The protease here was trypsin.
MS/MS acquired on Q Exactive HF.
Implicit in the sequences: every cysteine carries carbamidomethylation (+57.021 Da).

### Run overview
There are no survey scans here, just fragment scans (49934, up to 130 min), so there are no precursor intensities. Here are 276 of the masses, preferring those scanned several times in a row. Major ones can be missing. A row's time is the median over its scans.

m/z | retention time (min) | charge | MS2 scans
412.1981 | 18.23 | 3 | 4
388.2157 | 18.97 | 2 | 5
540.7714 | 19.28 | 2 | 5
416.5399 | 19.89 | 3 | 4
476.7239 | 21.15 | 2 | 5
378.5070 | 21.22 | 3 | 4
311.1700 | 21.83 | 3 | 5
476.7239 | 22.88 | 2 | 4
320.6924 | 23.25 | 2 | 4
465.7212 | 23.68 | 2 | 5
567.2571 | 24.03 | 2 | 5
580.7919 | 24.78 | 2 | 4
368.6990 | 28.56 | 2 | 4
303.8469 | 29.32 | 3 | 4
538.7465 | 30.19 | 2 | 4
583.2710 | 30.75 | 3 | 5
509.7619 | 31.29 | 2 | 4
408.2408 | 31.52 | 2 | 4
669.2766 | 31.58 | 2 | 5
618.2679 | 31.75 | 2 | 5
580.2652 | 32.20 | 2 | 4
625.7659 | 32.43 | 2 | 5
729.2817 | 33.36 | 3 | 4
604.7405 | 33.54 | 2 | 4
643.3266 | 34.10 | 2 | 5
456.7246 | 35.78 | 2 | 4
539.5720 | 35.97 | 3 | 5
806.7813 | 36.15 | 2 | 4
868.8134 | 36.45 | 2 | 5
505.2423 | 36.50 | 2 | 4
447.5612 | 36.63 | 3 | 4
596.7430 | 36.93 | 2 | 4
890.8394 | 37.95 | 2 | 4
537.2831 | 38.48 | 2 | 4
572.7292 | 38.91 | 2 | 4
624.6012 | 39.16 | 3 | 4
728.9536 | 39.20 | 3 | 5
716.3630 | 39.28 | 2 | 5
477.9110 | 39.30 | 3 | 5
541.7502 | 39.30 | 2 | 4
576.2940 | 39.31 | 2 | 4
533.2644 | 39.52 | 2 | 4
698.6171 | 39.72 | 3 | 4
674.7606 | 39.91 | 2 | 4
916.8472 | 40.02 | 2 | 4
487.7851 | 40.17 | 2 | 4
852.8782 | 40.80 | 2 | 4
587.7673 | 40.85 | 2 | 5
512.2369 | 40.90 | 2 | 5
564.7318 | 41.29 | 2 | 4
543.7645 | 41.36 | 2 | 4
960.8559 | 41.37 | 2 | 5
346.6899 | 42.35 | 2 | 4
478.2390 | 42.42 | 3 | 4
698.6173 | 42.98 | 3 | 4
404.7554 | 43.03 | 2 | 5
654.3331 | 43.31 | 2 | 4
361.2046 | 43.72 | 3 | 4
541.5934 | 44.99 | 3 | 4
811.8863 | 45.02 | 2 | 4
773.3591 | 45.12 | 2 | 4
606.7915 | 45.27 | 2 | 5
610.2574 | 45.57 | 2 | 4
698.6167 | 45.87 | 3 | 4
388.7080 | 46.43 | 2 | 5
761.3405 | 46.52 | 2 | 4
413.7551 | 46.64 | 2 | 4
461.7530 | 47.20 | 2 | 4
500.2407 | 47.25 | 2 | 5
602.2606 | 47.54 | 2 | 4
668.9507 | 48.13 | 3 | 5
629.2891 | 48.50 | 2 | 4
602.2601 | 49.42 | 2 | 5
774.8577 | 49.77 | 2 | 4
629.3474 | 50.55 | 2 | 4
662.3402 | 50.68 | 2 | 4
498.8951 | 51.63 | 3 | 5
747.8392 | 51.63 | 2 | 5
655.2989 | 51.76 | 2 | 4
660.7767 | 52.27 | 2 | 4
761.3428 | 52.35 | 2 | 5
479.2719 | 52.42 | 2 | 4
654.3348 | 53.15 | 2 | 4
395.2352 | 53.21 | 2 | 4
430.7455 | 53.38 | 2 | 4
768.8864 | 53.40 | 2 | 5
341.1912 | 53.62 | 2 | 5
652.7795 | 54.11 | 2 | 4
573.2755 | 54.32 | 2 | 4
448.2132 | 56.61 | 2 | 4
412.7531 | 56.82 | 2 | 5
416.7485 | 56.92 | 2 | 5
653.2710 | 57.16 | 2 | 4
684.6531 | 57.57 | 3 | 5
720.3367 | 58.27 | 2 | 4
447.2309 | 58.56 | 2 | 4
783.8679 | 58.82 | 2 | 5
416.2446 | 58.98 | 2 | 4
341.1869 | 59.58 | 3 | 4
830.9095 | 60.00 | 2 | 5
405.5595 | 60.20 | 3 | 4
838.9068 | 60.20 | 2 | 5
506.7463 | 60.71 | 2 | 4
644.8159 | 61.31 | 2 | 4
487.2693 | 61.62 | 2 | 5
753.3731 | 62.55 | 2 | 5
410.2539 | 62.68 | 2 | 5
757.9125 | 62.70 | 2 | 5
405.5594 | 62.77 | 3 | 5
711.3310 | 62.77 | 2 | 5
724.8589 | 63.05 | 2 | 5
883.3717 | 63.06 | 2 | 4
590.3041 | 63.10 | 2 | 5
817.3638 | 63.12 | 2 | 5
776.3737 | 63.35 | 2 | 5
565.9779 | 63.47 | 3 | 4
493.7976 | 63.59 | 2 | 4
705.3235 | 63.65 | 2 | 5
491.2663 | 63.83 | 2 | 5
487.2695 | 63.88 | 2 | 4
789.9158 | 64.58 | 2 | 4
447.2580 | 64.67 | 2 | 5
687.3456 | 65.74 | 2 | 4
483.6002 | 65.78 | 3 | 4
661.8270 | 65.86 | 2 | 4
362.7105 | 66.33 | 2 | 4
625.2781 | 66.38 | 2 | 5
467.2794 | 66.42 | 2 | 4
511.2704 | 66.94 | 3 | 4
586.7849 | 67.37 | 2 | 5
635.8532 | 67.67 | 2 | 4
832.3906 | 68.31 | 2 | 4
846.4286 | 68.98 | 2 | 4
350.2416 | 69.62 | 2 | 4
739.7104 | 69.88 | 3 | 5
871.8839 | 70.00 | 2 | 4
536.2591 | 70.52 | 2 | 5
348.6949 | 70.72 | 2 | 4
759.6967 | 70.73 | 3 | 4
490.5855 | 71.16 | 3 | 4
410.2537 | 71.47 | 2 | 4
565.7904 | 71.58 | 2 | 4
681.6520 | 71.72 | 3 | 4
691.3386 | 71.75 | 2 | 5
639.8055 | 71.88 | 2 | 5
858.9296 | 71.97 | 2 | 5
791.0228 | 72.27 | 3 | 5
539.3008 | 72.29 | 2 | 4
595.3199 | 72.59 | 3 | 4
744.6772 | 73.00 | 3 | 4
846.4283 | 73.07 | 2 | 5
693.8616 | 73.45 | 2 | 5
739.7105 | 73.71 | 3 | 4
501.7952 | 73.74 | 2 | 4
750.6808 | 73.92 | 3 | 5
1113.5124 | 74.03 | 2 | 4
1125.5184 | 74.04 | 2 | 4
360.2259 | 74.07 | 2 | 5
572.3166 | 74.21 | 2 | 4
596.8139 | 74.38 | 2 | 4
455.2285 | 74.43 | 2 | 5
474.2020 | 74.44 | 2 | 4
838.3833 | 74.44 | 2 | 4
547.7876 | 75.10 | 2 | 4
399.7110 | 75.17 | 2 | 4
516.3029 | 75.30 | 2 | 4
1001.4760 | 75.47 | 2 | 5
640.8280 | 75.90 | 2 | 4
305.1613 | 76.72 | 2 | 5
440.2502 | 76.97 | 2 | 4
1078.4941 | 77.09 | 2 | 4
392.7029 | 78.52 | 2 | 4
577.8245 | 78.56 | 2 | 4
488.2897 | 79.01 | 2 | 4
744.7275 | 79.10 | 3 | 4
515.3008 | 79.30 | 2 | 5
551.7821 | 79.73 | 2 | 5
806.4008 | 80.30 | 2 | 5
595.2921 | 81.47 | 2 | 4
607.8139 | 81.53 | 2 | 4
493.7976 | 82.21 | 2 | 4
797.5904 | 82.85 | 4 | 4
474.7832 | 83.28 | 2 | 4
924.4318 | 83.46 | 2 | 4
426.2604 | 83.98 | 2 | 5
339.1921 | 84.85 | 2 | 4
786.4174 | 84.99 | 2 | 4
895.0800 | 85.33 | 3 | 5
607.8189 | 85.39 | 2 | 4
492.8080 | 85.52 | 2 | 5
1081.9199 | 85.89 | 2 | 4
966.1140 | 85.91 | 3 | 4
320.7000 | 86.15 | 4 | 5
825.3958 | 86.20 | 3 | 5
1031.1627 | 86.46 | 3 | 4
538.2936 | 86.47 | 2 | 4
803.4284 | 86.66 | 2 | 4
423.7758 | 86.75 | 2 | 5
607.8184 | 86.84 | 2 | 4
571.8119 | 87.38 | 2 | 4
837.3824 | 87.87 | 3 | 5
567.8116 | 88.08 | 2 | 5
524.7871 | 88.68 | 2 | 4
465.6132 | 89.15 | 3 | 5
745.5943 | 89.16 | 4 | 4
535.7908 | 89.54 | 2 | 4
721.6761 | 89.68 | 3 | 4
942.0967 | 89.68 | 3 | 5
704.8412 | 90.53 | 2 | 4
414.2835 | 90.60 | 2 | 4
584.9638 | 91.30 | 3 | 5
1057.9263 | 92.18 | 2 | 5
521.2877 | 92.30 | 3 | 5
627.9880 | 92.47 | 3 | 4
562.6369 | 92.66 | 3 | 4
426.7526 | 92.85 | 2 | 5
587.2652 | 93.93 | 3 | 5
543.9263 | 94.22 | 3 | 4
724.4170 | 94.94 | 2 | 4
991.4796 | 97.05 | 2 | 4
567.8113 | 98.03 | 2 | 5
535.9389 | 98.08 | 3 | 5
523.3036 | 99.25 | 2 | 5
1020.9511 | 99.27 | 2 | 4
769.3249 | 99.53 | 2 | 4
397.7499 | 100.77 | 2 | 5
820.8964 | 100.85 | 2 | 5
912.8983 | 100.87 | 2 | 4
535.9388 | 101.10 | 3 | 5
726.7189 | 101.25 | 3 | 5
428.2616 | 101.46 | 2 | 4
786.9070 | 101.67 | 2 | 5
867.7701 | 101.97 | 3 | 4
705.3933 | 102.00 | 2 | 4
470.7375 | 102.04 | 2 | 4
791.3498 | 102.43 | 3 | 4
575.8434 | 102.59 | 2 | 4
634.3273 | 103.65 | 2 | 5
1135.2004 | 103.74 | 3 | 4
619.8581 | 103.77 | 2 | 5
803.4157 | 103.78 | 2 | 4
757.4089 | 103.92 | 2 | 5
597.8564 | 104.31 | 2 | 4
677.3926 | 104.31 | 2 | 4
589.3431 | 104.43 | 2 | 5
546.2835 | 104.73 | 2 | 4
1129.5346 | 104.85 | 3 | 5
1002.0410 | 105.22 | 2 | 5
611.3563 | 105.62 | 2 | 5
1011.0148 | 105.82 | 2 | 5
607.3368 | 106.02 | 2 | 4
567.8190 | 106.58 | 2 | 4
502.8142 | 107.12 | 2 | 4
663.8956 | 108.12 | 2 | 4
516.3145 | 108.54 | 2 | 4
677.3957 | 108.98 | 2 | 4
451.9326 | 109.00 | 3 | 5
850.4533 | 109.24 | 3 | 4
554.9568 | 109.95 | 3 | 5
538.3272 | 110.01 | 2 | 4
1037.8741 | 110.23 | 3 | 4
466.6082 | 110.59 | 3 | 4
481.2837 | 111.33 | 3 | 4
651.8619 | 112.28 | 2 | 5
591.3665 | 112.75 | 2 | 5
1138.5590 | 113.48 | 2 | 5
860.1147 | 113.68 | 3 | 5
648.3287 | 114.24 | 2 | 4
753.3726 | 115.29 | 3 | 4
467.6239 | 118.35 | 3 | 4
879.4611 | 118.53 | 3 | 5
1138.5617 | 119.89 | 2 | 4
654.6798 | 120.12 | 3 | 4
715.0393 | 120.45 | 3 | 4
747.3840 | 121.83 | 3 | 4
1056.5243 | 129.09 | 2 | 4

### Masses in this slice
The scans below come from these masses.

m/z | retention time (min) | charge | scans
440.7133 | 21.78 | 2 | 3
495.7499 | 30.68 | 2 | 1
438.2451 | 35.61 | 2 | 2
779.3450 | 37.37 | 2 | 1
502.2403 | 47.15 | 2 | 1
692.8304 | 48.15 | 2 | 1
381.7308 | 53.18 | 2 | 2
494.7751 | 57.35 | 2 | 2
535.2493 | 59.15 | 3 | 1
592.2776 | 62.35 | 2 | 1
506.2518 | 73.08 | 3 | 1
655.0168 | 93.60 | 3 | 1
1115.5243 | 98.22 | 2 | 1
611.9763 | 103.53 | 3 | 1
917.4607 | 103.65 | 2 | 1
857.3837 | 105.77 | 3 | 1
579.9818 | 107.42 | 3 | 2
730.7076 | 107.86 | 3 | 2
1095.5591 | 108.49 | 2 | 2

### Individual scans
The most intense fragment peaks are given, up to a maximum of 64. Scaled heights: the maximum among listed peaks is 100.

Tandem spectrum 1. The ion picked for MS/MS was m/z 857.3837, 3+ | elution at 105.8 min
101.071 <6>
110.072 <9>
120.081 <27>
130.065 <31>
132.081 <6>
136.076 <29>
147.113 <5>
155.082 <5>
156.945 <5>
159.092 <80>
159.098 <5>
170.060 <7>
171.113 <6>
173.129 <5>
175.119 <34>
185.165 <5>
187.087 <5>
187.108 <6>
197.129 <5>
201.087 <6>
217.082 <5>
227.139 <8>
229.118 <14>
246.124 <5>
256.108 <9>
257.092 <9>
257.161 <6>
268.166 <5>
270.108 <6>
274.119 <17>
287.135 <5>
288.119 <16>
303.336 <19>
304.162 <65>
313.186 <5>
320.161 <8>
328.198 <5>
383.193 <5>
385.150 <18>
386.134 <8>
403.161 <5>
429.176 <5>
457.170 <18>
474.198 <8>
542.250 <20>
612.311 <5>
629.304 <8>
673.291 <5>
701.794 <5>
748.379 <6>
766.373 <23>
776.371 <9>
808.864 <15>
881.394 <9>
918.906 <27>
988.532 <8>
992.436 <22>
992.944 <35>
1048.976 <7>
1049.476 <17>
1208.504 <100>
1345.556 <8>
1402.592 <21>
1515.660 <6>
ID: WSEALFGYTIGHPDDDLSFDER
ID confidence: high
Peak assignments: 175.119 (y_1), 304.162 (y_2), 766.373 (y_6), 881.394 (y_7), 1208.504 (y_10), 1345.556 (y_11), 673.291 (y_11++), 1402.592 (y_12), 701.794 (y_12++), 1515.660 (y_13), 808.864 (y_14++), 918.906 (y_16++), 992.436 (y_17++), 1048.976 (y_18++), 274.119 (b_2), 403.161 (b_3), 474.198 (b_4), 287.135 (y_2-NH3), 256.108 (b_2-H2O), 385.150 (b_3-H2O), 246.124 (a_2), 171.113 (internal IG), 201.087 (internal EA), 217.082 (internal SE), 229.118 (internal DL), 270.108 (internal SEA-H2O), 288.119 (internal SEA), 110.072 (imm. H), 120.081 (imm. F), 136.076 (imm. Y), 159.092 (imm. W), 992.944 (y_17++ 13C)

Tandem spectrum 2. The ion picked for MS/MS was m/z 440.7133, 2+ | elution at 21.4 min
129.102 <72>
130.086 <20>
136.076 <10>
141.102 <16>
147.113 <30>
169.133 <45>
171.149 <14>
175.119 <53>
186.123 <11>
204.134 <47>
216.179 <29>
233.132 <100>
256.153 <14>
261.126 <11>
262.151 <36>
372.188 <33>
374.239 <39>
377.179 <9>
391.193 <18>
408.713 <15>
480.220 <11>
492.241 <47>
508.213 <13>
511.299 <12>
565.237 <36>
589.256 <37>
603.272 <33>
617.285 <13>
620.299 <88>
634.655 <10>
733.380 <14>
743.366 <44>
ID: M[Oxidation]IQTESR
ID confidence: high
Peak assignments: 175.119 (y_1), 262.151 (y_2), 391.193 (y_3), 492.241 (y_4), 620.299 (y_5), 733.380 (y_6), 261.126 (b_2), 603.272 (y_5-NH3), 233.132 (a_2), 408.713 (precursor-CH4SO++)

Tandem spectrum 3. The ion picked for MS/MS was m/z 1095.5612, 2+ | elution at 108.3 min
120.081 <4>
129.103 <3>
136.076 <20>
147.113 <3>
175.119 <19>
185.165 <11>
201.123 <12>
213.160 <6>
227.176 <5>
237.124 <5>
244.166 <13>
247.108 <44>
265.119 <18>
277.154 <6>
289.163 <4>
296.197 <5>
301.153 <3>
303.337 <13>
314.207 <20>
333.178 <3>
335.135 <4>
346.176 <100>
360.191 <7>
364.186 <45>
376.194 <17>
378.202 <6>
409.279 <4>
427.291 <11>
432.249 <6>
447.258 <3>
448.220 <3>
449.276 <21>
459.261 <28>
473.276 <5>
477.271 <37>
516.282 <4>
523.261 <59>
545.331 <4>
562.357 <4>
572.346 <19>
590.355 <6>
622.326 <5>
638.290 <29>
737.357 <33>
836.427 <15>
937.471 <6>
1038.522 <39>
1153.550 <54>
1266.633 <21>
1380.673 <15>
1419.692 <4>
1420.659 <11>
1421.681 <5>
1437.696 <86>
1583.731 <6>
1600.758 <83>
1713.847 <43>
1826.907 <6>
ID: YTVILYGNIN[Deamidated]TTVVDFSNR
ID confidence: high
Peak assignments: 175.119 (y_1), 289.163 (y_2), 376.194 (y_3), 523.261 (y_4), 638.290 (y_5), 737.357 (y_6), 836.427 (y_7), 937.471 (y_8), 1038.522 (y_9), 1153.550 (y_10), 1266.633 (y_11), 1380.673 (y_12), 1437.696 (y_13), 1600.758 (y_14), 1713.847 (y_15), 265.119 (b_2), 364.186 (b_3), 477.271 (b_4), 590.355 (b_5), 1419.692 (y_13-H2O), 1420.659 (y_13-NH3), 1583.731 (y_14-NH3), 247.108 (b_2-H2O), 346.176 (b_3-H2O), 459.261 (b_4-H2O), 572.346 (b_5-H2O), 237.124 (a_2), 449.276 (a_4), 562.357 (a_5), 185.165 (internal VI-CO), 201.123 (internal TV), 213.160 (internal VI), 227.176 (internal IL), 277.154 (internal LY), 296.197 (internal TVI-H2O), 314.207 (internal TVI), 335.135 (internal YGN), 427.291 (internal TVIL), 447.258 (internal ILYG), 448.220 (internal LYGN), 120.081 (imm. F), 136.076 (imm. Y)

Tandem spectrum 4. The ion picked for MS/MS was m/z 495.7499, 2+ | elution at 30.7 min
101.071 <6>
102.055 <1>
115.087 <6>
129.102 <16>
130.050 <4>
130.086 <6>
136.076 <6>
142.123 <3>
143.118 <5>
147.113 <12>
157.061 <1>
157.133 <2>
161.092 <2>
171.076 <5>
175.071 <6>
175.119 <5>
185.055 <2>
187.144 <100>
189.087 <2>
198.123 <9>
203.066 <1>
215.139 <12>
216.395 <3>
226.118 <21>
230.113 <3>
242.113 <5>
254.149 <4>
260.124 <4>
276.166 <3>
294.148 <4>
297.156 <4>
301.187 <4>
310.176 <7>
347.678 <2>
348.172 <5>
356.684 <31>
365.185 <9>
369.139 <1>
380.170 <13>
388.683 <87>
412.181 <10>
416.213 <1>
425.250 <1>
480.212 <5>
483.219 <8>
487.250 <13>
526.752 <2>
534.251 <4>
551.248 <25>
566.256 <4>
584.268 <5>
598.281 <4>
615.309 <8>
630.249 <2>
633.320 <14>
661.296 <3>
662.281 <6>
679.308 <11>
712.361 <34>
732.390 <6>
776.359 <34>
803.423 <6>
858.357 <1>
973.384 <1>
ID: TIPQADAM[Oxidation]K
ID confidence: high
Peak assignments: 147.113 (y_1), 294.148 (y_2), 365.185 (y_3), 480.212 (y_4), 551.248 (y_5), 679.308 (y_6), 776.359 (y_7), 388.683 (y_7++), 215.139 (b_2), 129.102 (y_1-H2O), 130.086 (y_1-NH3), 301.187 (y_3-CH4SO), 416.213 (y_4-CH4SO), 487.250 (y_5-CH4SO), 615.309 (y_6-CH4SO), 661.296 (y_6-H2O), 662.281 (y_6-NH3), 712.361 (y_7-CH4SO), 356.684 (y_7-CH4SO++), 380.170 (y_7-NH3++), 187.144 (a_2), 198.123 (internal PQ-CO), 226.118 (internal PQ), 297.156 (internal PQA), 412.181 (internal PQAD), 483.219 (internal PQADA), 101.071 (imm. Q)

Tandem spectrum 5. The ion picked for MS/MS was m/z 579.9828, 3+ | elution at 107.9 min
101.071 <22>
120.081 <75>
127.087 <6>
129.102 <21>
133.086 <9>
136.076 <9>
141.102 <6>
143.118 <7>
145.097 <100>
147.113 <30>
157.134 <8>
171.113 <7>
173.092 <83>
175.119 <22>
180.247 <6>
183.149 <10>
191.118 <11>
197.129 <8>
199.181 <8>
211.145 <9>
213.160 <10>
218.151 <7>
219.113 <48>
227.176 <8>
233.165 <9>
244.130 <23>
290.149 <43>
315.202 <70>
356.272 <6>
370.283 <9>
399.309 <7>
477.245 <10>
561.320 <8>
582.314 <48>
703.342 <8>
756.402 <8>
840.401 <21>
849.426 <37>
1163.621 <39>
ID: TAAFALPILHCIDPAK
ID confidence: high
Peak assignments: 147.113 (y_1), 218.151 (y_2), 315.202 (y_3), 703.342 (y_6), 840.401 (y_7), 477.245 (y_8++), 1163.621 (y_10), 582.314 (y_10++), 173.092 (b_2), 244.130 (b_3), 129.102 (y_1-H2O), 145.097 (a_2), 183.149 (internal LP-CO), 191.118 (internal AF-CO), 199.181 (internal IL-CO), 211.145 (internal LP), 219.113 (internal AF), 227.176 (internal IL), 290.149 (internal AAF), 120.081 (imm. F)

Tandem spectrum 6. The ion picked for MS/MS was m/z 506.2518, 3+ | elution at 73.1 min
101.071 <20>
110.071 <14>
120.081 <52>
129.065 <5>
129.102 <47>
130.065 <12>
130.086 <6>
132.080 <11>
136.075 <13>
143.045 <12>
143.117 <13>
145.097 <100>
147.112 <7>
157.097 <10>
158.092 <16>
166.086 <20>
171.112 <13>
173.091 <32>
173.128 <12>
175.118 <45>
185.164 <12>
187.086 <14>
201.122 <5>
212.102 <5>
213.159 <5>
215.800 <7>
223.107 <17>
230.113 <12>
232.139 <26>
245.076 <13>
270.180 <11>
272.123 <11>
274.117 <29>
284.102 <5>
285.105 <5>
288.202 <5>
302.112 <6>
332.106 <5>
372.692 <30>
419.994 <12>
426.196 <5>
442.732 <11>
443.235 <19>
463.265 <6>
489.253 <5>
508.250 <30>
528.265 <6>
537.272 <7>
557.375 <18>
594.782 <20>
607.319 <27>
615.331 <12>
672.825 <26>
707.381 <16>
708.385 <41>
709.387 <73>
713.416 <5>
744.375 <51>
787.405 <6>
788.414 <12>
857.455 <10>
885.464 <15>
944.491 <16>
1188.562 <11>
ID: TAGVDESIHVFEGR
ID confidence: high
Peak assignments: 175.118 (y_1), 232.139 (y_2), 508.250 (y_4), 607.319 (y_5), 744.375 (y_6), 372.692 (y_6++), 857.455 (y_7), 944.491 (y_8), 537.272 (y_9++), 1188.562 (y_10), 594.782 (y_10++), 672.825 (y_12++), 173.091 (b_2), 230.113 (b_3), 158.092 (y_1-NH3), 528.265 (y_9-H2O++), 212.102 (b_3-H2O), 426.196 (b_5-H2O), 145.097 (a_2), 101.071 (internal AG-CO), 129.065 (internal AG), 129.102 (internal GV-CO), 157.097 (internal GV), 173.128 (internal SI-CO), 201.122 (internal SI), 245.076 (internal DE), 272.123 (internal GVD), 332.106 (internal DES), 110.071 (imm. H), 120.081 (imm. F)

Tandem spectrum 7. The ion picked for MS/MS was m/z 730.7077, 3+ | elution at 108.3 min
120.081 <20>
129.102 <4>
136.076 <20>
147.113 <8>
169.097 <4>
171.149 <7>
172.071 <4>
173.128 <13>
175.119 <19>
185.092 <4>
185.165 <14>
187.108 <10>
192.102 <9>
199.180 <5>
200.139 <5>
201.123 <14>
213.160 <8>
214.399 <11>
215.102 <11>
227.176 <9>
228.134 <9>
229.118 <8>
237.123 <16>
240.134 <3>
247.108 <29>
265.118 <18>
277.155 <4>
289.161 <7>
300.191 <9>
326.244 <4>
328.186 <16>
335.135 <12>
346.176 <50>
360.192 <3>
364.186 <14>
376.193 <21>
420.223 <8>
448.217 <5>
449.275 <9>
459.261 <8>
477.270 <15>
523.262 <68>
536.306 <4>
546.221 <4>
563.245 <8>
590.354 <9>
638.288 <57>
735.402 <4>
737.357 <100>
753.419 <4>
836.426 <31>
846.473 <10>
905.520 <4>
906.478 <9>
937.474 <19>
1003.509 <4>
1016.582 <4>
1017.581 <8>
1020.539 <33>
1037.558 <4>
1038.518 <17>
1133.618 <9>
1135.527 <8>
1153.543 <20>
Same neutral mass as scan 3, at another charge and at about the same time. Shared peaks include scan 3's y_3, y_4, y_5, y_6, y_7, y_8, y_9 and y_10.
ID: YTVILYGNIN[Deamidated]TTVVDFSNR
ID confidence: fairly high
Peak assignments: 175.119 (y_1), 289.161 (y_2), 376.193 (y_3), 523.262 (y_4), 638.288 (y_5), 737.357 (y_6), 836.426 (y_7), 937.474 (y_8), 1038.518 (y_9), 1153.543 (y_10), 265.118 (b_2), 364.186 (b_3), 477.270 (b_4), 590.354 (b_5), 753.419 (b_6), 1037.558 (b_9), 1135.527 (y_10-H2O), 247.108 (b_2-H2O), 346.176 (b_3-H2O), 459.261 (b_4-H2O), 735.402 (b_6-H2O), 906.478 (b_8-H2O), 1020.539 (b_9-NH3), 237.123 (a_2), 449.275 (a_4), 172.071 (internal GN), 173.128 (internal TV-CO), 185.165 (internal VI-CO), 187.108 (internal VD-CO), 199.180 (internal IL-CO), 200.139 (internal NI-CO), 201.123 (internal TV), 213.160 (internal VI), 215.102 (internal VD), 227.176 (internal IL), 228.134 (internal NI), 229.118 (internal IN[Deamidated]), 277.155 (internal LY), 300.191 (internal TVV), 326.244 (internal VIL), 335.135 (internal YGN), 448.217 (internal LYGN), 120.081 (imm. F), 136.076 (imm. Y)

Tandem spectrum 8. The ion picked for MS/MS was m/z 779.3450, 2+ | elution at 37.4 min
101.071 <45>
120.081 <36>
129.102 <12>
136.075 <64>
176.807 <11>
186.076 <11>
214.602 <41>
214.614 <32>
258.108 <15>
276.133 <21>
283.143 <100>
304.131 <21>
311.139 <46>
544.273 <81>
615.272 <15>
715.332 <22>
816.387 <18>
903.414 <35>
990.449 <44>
ID: YFQESSTGNPNADK
ID confidence: fairly high
Peak assignments: 544.273 (y_5), 715.332 (y_7), 816.387 (y_8), 903.414 (y_9), 990.449 (y_10), 311.139 (b_2), 129.102 (y_1-H2O), 615.272 (y_12-H2O++), 283.143 (a_2), 258.108 (internal QE), 276.133 (internal FQ), 101.071 (imm. Q), 120.081 (imm. F), 136.075 (imm. Y)

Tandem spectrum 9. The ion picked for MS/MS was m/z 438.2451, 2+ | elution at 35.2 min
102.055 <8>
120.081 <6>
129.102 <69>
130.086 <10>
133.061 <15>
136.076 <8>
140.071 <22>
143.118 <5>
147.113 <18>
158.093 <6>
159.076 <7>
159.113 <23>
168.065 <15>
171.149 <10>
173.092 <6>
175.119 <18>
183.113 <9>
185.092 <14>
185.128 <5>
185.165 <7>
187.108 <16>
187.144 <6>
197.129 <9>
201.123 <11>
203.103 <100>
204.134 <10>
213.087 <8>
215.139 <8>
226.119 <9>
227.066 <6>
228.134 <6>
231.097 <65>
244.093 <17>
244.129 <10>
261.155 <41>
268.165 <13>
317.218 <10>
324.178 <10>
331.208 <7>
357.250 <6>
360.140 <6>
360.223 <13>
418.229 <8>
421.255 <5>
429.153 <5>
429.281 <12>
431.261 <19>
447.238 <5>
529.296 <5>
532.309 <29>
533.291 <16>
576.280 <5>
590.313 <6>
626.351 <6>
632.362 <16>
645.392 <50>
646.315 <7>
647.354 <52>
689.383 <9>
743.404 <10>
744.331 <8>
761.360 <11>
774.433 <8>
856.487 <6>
ID: TELTAVNK
ID confidence: high
Peak assignments: 147.113 (y_1), 261.155 (y_2), 360.223 (y_3), 431.261 (y_4), 532.309 (y_5), 645.392 (y_6), 774.433 (y_7), 231.097 (b_2), 129.102 (y_1-H2O), 130.086 (y_1-NH3), 244.129 (y_2-NH3), 213.087 (b_2-H2O), 203.103 (a_2), 102.055 (imm. E)

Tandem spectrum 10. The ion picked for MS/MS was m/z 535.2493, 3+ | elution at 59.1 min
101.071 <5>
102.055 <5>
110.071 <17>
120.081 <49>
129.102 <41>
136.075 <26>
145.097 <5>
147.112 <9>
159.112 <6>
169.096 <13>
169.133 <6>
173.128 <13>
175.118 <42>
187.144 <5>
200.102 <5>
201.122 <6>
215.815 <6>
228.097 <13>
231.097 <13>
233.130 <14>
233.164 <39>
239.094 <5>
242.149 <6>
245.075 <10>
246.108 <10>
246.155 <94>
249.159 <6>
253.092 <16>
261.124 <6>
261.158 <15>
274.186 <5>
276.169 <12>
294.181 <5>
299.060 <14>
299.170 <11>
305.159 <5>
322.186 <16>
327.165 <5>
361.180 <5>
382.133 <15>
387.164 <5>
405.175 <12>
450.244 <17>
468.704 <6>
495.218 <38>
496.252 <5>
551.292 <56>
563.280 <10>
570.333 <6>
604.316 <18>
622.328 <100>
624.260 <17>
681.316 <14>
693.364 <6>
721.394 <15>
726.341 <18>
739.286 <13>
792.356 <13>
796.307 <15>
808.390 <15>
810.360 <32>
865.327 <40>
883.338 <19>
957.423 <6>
ID: HDEIEDGSVATQFR
ID confidence: high
Peak assignments: 175.118 (y_1), 322.186 (y_2), 450.244 (y_3), 551.292 (y_4), 622.328 (y_5), 721.394 (y_6), 253.092 (b_2), 382.133 (b_3), 495.218 (b_4), 624.260 (b_5), 739.286 (b_6), 796.307 (b_7), 883.338 (b_8), 305.159 (y_2-NH3), 604.316 (y_5-H2O), 865.327 (b_8-H2O), 245.075 (internal DE), 101.071 (imm. Q), 102.055 (imm. E), 110.071 (imm. H), 120.081 (imm. F)

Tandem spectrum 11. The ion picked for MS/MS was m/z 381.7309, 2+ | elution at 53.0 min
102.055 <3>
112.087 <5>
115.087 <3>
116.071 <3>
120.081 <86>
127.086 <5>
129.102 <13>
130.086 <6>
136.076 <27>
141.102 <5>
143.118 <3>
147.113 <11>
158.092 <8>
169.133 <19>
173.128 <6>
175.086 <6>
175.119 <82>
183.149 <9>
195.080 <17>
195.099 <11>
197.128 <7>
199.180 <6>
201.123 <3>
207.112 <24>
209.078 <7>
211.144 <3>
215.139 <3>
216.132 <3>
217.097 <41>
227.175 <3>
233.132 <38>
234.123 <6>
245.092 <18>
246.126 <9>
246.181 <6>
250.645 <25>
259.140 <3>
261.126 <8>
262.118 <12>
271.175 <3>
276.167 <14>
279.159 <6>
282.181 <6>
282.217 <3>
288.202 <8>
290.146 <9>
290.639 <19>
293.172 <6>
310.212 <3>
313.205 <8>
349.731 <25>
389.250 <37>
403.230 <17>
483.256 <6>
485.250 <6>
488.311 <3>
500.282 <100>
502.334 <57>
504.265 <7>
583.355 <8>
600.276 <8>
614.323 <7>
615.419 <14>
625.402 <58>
ID: M[Oxidation]ILKGGK
ID confidence: low
Close rivals: M[Oxidation]LLKGGK - low
Peak assignments (first sequence): 147.113 (y_1), 389.250 (y_4), 502.334 (y_5), 615.419 (y_6), 261.126 (b_2), 129.102 (y_1-H2O), 130.086 (y_1-NH3), 197.128 (b_2-CH4SO), 310.212 (b_3-CH4SO), 233.132 (a_2), 349.731 (precursor-CH4SO++)

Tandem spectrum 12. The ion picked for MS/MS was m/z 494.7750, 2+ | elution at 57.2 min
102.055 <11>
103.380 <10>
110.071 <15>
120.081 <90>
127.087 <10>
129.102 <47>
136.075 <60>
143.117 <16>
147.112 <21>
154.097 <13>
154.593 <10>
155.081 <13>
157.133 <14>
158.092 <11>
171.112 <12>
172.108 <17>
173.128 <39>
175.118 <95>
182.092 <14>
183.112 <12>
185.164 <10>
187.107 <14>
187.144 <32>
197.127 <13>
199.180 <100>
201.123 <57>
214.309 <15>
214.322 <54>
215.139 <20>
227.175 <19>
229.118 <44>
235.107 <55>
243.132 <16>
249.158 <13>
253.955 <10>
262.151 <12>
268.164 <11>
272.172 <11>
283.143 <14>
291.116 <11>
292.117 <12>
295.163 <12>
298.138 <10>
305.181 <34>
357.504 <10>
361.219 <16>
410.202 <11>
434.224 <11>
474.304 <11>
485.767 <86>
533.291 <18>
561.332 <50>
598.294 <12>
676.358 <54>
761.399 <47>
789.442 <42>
ID: QALDSIVSR
ID confidence: high
Peak assignments: 175.118 (y_1), 262.151 (y_2), 361.219 (y_3), 474.304 (y_4), 561.332 (y_5), 676.358 (y_6), 789.442 (y_7), 158.092 (y_1-NH3), 182.092 (b_2-H2O), 410.202 (b_4-H2O), 172.108 (a_2), 485.767 (precursor-H2O++)
Another precursor seems to contribute: LIEVVETGK/2 at m/z 494.29, with 147.112 (y_1), 227.175 (b_2), 305.181 (y_3), 434.224 (y_4), 533.291 (y_5), 761.399 (y_7)

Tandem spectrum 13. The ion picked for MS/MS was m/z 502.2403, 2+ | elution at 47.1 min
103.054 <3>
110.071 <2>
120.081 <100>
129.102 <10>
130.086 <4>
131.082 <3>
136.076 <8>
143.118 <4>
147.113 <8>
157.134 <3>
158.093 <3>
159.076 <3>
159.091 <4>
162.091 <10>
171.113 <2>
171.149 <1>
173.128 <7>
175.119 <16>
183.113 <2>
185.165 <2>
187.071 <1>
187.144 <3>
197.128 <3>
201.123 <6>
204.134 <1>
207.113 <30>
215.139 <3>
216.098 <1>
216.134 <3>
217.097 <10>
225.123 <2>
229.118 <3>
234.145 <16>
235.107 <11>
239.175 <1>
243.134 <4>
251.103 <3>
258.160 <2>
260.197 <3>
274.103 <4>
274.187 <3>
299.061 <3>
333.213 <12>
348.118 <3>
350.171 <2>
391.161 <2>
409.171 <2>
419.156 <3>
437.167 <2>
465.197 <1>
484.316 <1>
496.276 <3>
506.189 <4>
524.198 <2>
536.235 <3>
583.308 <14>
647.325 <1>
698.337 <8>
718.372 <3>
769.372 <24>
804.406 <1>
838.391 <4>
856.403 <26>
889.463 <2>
ID: FSADSYVSK
ID confidence: high
Peak assignments: 147.113 (y_1), 234.145 (y_2), 333.213 (y_3), 496.276 (y_4), 583.308 (y_5), 698.337 (y_6), 769.372 (y_7), 856.403 (y_8), 235.107 (b_2), 129.102 (y_1-H2O), 130.086 (y_1-NH3), 216.134 (y_2-H2O), 838.391 (y_8-H2O), 217.097 (b_2-H2O), 207.113 (a_2), 131.082 (internal SA-CO), 159.076 (internal SA), 187.071 (internal AD), 251.103 (internal SY), 274.103 (internal SAD), 350.171 (internal SYV), 437.167 (internal ADSY), 465.197 (internal DSYV), 120.081 (imm. F), 136.076 (imm. Y)

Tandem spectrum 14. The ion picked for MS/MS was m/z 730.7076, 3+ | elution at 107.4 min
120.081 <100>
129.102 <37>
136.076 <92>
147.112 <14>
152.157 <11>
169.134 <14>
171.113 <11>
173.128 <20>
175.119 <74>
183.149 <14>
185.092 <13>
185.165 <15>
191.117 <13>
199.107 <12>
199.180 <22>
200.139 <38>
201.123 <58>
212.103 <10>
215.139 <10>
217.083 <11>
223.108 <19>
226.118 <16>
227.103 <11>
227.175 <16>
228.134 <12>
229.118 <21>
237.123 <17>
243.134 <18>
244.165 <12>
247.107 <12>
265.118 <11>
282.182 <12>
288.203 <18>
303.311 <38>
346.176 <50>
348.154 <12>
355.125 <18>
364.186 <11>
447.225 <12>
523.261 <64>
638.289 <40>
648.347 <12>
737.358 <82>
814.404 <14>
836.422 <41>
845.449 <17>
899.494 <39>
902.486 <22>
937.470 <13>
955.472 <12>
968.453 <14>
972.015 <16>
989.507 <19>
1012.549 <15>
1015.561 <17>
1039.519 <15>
Same precursor as scan 7. A modification may sit on another residue here, which would move the fragments between the two sites. Shared peaks include scan 7's b_2, b_3, y_1, y_4, y_5, y_6, y_7 and y_8.
ID: YTVILYGN[Deamidated]INTTVVDFSNR
ID confidence: low
Close rivals: YTVILYGNIN[Deamidated]TTVVDFSNR - very low
Peak assignments (first sequence): 175.119 (y_1), 523.261 (y_4), 638.289 (y_5), 737.358 (y_6), 836.422 (y_7), 937.470 (y_8), 265.118 (b_2), 364.186 (b_3), 247.107 (b_2-H2O), 346.176 (b_3-H2O), 237.123 (a_2), 173.128 (internal TV-CO), 199.180 (internal IL-CO), 200.139 (internal IN-CO), 201.123 (internal TV), 227.175 (internal IL), 228.134 (internal IN), 229.118 (internal N[Deamidated]I), 120.081 (imm. F), 136.076 (imm. Y)

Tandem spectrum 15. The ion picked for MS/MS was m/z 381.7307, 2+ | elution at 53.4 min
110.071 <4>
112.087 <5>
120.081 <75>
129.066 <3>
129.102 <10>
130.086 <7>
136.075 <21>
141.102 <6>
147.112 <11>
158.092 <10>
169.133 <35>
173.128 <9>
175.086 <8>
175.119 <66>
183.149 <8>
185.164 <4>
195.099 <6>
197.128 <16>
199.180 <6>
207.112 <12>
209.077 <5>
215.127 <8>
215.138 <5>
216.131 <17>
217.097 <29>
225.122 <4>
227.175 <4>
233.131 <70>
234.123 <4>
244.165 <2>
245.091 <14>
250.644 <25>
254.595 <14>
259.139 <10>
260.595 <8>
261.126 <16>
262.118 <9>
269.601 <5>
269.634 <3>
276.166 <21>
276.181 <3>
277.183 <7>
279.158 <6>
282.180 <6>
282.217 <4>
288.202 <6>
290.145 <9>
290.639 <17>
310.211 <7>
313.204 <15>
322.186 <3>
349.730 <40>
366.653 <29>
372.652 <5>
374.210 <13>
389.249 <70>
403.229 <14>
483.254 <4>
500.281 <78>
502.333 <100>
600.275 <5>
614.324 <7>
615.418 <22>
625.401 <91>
ID: M[Oxidation]ILKGGK
ID confidence: low
Close rivals: M[Oxidation]LLKGGK - low
Peak assignments (first sequence): 147.112 (y_1), 389.249 (y_4), 502.333 (y_5), 615.418 (y_6), 261.126 (b_2), 374.210 (b_3), 129.102 (y_1-H2O), 130.086 (y_1-NH3), 197.128 (b_2-CH4SO), 310.211 (b_3-CH4SO), 233.131 (a_2), 349.730 (precursor-CH4SO++)

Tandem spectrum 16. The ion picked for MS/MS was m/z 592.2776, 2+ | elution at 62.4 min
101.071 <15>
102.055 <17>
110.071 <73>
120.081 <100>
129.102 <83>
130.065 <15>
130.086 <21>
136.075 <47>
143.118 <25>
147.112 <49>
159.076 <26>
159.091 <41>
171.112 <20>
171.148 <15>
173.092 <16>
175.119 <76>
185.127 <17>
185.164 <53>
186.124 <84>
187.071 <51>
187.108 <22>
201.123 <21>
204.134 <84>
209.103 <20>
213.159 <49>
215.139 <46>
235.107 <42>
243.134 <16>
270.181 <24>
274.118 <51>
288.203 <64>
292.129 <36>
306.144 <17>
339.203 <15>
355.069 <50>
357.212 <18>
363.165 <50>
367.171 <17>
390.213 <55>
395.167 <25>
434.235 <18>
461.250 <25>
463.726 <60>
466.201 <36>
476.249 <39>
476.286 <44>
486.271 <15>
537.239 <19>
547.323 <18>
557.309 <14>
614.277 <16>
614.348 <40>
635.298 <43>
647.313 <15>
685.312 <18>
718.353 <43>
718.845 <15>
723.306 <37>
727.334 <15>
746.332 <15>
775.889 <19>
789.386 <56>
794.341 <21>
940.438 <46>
ID: DAAHAAADAWGK
ID confidence: high
Peak assignments: 147.112 (y_1), 204.134 (y_2), 390.213 (y_3), 461.250 (y_4), 647.313 (y_6), 718.353 (y_7), 789.386 (y_8), 463.726 (y_9++), 187.071 (b_2), 395.167 (b_4), 466.201 (b_5), 537.239 (b_6), 723.306 (b_8), 794.341 (b_9), 129.102 (y_1-H2O), 130.086 (y_1-NH3), 186.124 (y_2-H2O), 187.108 (y_2-NH3), 159.076 (a_2), 367.171 (a_4), 110.071 (imm. H), 159.091 (imm. W)

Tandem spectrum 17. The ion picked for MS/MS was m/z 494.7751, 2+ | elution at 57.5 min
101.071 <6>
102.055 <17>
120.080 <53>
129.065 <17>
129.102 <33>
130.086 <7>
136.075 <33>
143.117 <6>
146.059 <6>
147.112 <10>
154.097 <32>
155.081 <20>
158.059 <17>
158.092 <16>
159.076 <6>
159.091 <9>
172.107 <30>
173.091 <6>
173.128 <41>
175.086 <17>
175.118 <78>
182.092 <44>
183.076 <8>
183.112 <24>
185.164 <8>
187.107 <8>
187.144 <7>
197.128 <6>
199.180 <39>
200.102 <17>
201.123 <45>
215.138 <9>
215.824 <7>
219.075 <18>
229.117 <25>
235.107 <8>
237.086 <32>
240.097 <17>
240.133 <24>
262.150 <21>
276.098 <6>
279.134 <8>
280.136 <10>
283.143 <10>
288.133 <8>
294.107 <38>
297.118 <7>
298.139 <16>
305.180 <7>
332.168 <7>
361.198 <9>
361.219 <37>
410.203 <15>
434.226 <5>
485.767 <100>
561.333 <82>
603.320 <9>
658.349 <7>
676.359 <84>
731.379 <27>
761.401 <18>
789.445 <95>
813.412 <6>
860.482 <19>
The same precursor as scan 12 and at about the same time. The peaks in common include that scan's y_1, y_2, y_3, y_5, y_6 and y_7.
ID: QALDSIVSR
ID confidence: high
Peak assignments: 175.118 (y_1), 262.150 (y_2), 361.219 (y_3), 561.333 (y_5), 676.359 (y_6), 789.445 (y_7), 860.482 (y_8), 200.102 (b_2), 158.092 (y_1-NH3), 658.349 (y_6-H2O), 182.092 (b_2-H2O), 183.076 (b_2-NH3), 410.203 (b_4-H2O), 101.071 (a_1), 172.107 (a_2), 485.767 (precursor-H2O++), 173.128 (internal SI-CO), 183.112 (internal SI-H2O), 187.107 (internal VS), 201.123 (internal SI), 229.117 (internal LD)

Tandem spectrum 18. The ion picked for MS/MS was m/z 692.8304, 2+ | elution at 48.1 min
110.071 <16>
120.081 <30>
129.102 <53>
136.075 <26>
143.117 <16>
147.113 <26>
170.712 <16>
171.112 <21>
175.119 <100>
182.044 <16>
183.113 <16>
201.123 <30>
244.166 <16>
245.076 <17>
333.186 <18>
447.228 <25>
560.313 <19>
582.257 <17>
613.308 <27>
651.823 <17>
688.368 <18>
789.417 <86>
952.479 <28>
ID: VADM[Oxidation]YTQLNASR
ID confidence: high
Peak assignments: 175.119 (y_1), 333.186 (y_3), 447.228 (y_4), 560.313 (y_5), 688.368 (y_6), 789.417 (y_7), 952.479 (y_8), 171.112 (b_2), 143.117 (a_2), 136.075 (imm. Y)

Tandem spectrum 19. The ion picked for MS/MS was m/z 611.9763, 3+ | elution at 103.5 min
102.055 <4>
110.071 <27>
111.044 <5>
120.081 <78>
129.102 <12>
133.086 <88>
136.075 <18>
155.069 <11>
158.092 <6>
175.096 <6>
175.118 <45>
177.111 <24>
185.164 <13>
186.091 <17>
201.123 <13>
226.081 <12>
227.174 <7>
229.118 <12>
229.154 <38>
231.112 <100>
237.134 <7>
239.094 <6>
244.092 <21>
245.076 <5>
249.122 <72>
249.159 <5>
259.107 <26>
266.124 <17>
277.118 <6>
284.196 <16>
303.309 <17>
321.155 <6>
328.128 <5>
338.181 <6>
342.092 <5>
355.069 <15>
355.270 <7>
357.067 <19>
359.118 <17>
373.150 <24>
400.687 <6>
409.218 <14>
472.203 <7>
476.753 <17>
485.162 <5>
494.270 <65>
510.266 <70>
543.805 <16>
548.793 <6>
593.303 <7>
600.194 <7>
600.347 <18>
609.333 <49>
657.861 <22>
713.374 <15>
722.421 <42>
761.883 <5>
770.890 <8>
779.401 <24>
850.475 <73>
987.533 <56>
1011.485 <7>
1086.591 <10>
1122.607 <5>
ID: EFNEDLVHQLVTAYR
ID confidence: high
Peak assignments: 175.118 (y_1), 338.181 (y_2), 409.218 (y_3), 510.266 (y_4), 609.333 (y_5), 722.421 (y_6), 850.475 (y_7), 987.533 (y_8), 494.270 (y_8++), 543.805 (y_9++), 600.347 (y_10++), 657.861 (y_11++), 779.401 (y_13++), 277.118 (b_2), 158.092 (y_1-NH3), 321.155 (y_2-NH3), 713.374 (y_12-H2O++), 770.890 (y_13-NH3++), 259.107 (b_2-H2O), 373.150 (b_3-H2O), 102.055 (a_1), 249.122 (a_2), 201.123 (internal VT), 226.081 (internal NE-H2O), 229.118 (internal DL), 237.134 (internal VH), 244.092 (internal NE), 245.076 (internal ED), 266.124 (internal HQ), 359.118 (internal NED), 472.203 (internal NEDL), 110.071 (imm. H), 120.081 (imm. F), 136.075 (imm. Y)

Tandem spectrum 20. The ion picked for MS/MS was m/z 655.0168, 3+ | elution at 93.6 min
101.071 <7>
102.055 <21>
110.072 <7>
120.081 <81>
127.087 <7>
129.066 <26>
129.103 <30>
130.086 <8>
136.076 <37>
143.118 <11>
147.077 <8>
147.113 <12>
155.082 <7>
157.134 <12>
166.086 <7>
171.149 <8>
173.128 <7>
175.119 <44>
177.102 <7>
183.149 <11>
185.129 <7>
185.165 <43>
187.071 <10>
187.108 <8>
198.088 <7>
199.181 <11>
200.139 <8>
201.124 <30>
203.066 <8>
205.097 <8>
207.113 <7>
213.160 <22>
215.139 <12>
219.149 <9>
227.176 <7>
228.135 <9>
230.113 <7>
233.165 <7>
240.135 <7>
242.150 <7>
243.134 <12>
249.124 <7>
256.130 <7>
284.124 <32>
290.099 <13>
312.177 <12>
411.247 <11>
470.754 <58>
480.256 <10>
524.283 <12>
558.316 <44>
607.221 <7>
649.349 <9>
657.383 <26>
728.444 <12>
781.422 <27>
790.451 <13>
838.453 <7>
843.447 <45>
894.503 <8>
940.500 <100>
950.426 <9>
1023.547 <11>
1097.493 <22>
ID: VPANQITGLEPGEVFVHR
ID confidence: high
Peak assignments: 175.119 (y_1), 312.177 (y_2), 411.247 (y_3), 558.316 (y_4), 657.383 (y_5), 843.447 (y_7), 940.500 (y_8), 470.754 (y_8++), 781.422 (b_8), 894.503 (b_9), 1023.547 (b_10), 649.349 (precursor-NH3+++), 127.087 (internal PG-CO), 155.082 (internal PG), 187.071 (internal GE), 215.139 (internal IT), 242.150 (internal QI), 243.134 (internal LE), 284.124 (internal EPG), 524.283 (internal PANQI), 101.071 (imm. Q), 102.055 (imm. E), 110.072 (imm. H), 120.081 (imm. F)

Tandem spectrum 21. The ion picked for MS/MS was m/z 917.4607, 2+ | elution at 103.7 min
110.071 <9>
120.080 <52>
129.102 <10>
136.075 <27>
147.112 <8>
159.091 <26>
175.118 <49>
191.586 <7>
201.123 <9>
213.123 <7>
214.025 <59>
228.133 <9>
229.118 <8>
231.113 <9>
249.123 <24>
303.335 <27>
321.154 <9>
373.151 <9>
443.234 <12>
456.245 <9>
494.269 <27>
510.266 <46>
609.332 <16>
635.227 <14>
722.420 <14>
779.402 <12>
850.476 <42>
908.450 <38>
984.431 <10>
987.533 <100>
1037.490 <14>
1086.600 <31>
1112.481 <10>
The same neutral mass as scan 19, in a different charge state and at about the same time. Shared peaks include that scan's y_1, y_4, y_5, y_6, y_7, y_8, y_8++ and y_13++.
ID: EFNEDLVHQLVTAYR
ID confidence: high
Peak assignments: 175.118 (y_1), 510.266 (y_4), 609.332 (y_5), 722.420 (y_6), 850.476 (y_7), 987.533 (y_8), 494.269 (y_8++), 1086.600 (y_9), 779.402 (y_13++), 635.227 (b_5), 984.431 (b_8), 321.154 (y_2-NH3), 373.151 (b_3-H2O), 249.123 (a_2), 908.450 (precursor-H2O++), 201.123 (internal VT), 229.118 (internal DL), 110.071 (imm. H), 120.080 (imm. F), 136.075 (imm. Y)

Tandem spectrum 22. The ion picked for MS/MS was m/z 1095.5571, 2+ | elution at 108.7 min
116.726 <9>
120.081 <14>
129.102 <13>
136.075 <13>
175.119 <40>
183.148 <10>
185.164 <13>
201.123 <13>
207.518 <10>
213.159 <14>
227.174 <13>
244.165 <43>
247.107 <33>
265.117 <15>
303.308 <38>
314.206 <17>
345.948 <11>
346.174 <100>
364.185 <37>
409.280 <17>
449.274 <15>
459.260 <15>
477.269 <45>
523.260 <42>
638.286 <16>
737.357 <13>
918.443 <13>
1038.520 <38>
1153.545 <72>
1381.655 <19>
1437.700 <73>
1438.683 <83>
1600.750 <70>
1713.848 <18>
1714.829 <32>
The same neutral mass as scan 7, at another charge and at about the same time. Shared peaks include that scan's b_3, b_4, y_1, y_4, y_5, y_6, y_9 and y_10.
ID: YTVILYGNIN[Deamidated]TTVVDFSNR
ID confidence: high
Peak assignments: 175.119 (y_1), 523.260 (y_4), 638.286 (y_5), 737.357 (y_6), 1038.520 (y_9), 1153.545 (y_10), 1437.700 (y_13), 1600.750 (y_14), 1713.848 (y_15), 265.117 (b_2), 364.185 (b_3), 477.269 (b_4), 247.107 (b_2-H2O), 346.174 (b_3-H2O), 459.260 (b_4-H2O), 449.274 (a_4), 185.164 (internal VI-CO), 201.123 (internal TV), 213.159 (internal VI), 227.174 (internal IL), 314.206 (internal TVI), 120.081 (imm. F), 136.075 (imm. Y)

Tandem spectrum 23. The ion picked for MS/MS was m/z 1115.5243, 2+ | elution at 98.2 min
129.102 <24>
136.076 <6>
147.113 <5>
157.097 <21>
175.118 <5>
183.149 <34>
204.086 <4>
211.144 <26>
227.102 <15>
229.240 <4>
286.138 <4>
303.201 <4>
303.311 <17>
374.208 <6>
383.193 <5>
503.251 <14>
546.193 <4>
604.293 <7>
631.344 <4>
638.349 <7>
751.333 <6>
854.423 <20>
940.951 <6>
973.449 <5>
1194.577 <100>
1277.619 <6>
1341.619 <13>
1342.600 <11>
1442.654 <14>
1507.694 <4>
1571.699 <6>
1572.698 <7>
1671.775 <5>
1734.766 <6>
ID: GVEPIYETM[Oxidation]PGWSESTFGVK
ID confidence: high
Peak assignments: 147.113 (y_1), 303.201 (y_3), 638.349 (y_6), 854.423 (y_8), 1194.577 (y_11), 1341.619 (y_12), 1442.654 (y_13), 1571.699 (y_14), 1734.766 (y_15), 157.097 (b_2), 286.138 (b_3), 383.193 (b_4), 1277.619 (y_12-CH4SO), 1507.694 (y_14-CH4SO), 129.102 (a_2), 183.149 (internal PI-CO), 211.144 (internal PI), 227.102 (internal EP), 374.208 (internal PIY), 503.251 (internal EPIY), 604.293 (internal PIYET), 751.333 (internal PIYETM[Oxidation]), 136.076 (imm. Y), 1572.698 (y_14 13C)

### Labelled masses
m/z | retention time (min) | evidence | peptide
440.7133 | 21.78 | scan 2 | M[Oxidation]IQTESR
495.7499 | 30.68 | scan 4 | TIPQADAM[Oxidation]K
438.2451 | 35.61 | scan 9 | TELTAVNK
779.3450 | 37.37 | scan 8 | YFQESSTGNPNADK
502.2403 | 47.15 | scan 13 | FSADSYVSK
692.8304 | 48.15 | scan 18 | VADM[Oxidation]YTQLNASR
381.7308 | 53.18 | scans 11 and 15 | M[Oxidation]ILKGGK (I or L uncertain)
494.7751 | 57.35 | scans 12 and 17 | QALDSIVSR
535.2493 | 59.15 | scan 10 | HDEIEDGSVATQFR
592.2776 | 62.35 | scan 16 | DAAHAAADAWGK
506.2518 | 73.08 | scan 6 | TAGVDESIHVFEGR
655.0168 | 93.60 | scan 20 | VPANQITGLEPGEVFVHR
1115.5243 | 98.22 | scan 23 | GVEPIYETM[Oxidation]PGWSESTFGVK
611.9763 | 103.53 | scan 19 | EFNEDLVHQLVTAYR
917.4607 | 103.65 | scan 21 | EFNEDLVHQLVTAYR
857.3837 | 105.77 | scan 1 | WSEALFGYTIGHPDDDLSFDER
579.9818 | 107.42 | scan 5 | TAAFALPILHCIDPAK
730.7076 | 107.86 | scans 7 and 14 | YTVILYGNIN[Deamidated]TTVVDFSNR
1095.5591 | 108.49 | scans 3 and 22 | YTVILYGNIN[Deamidated]TTVVDFSNR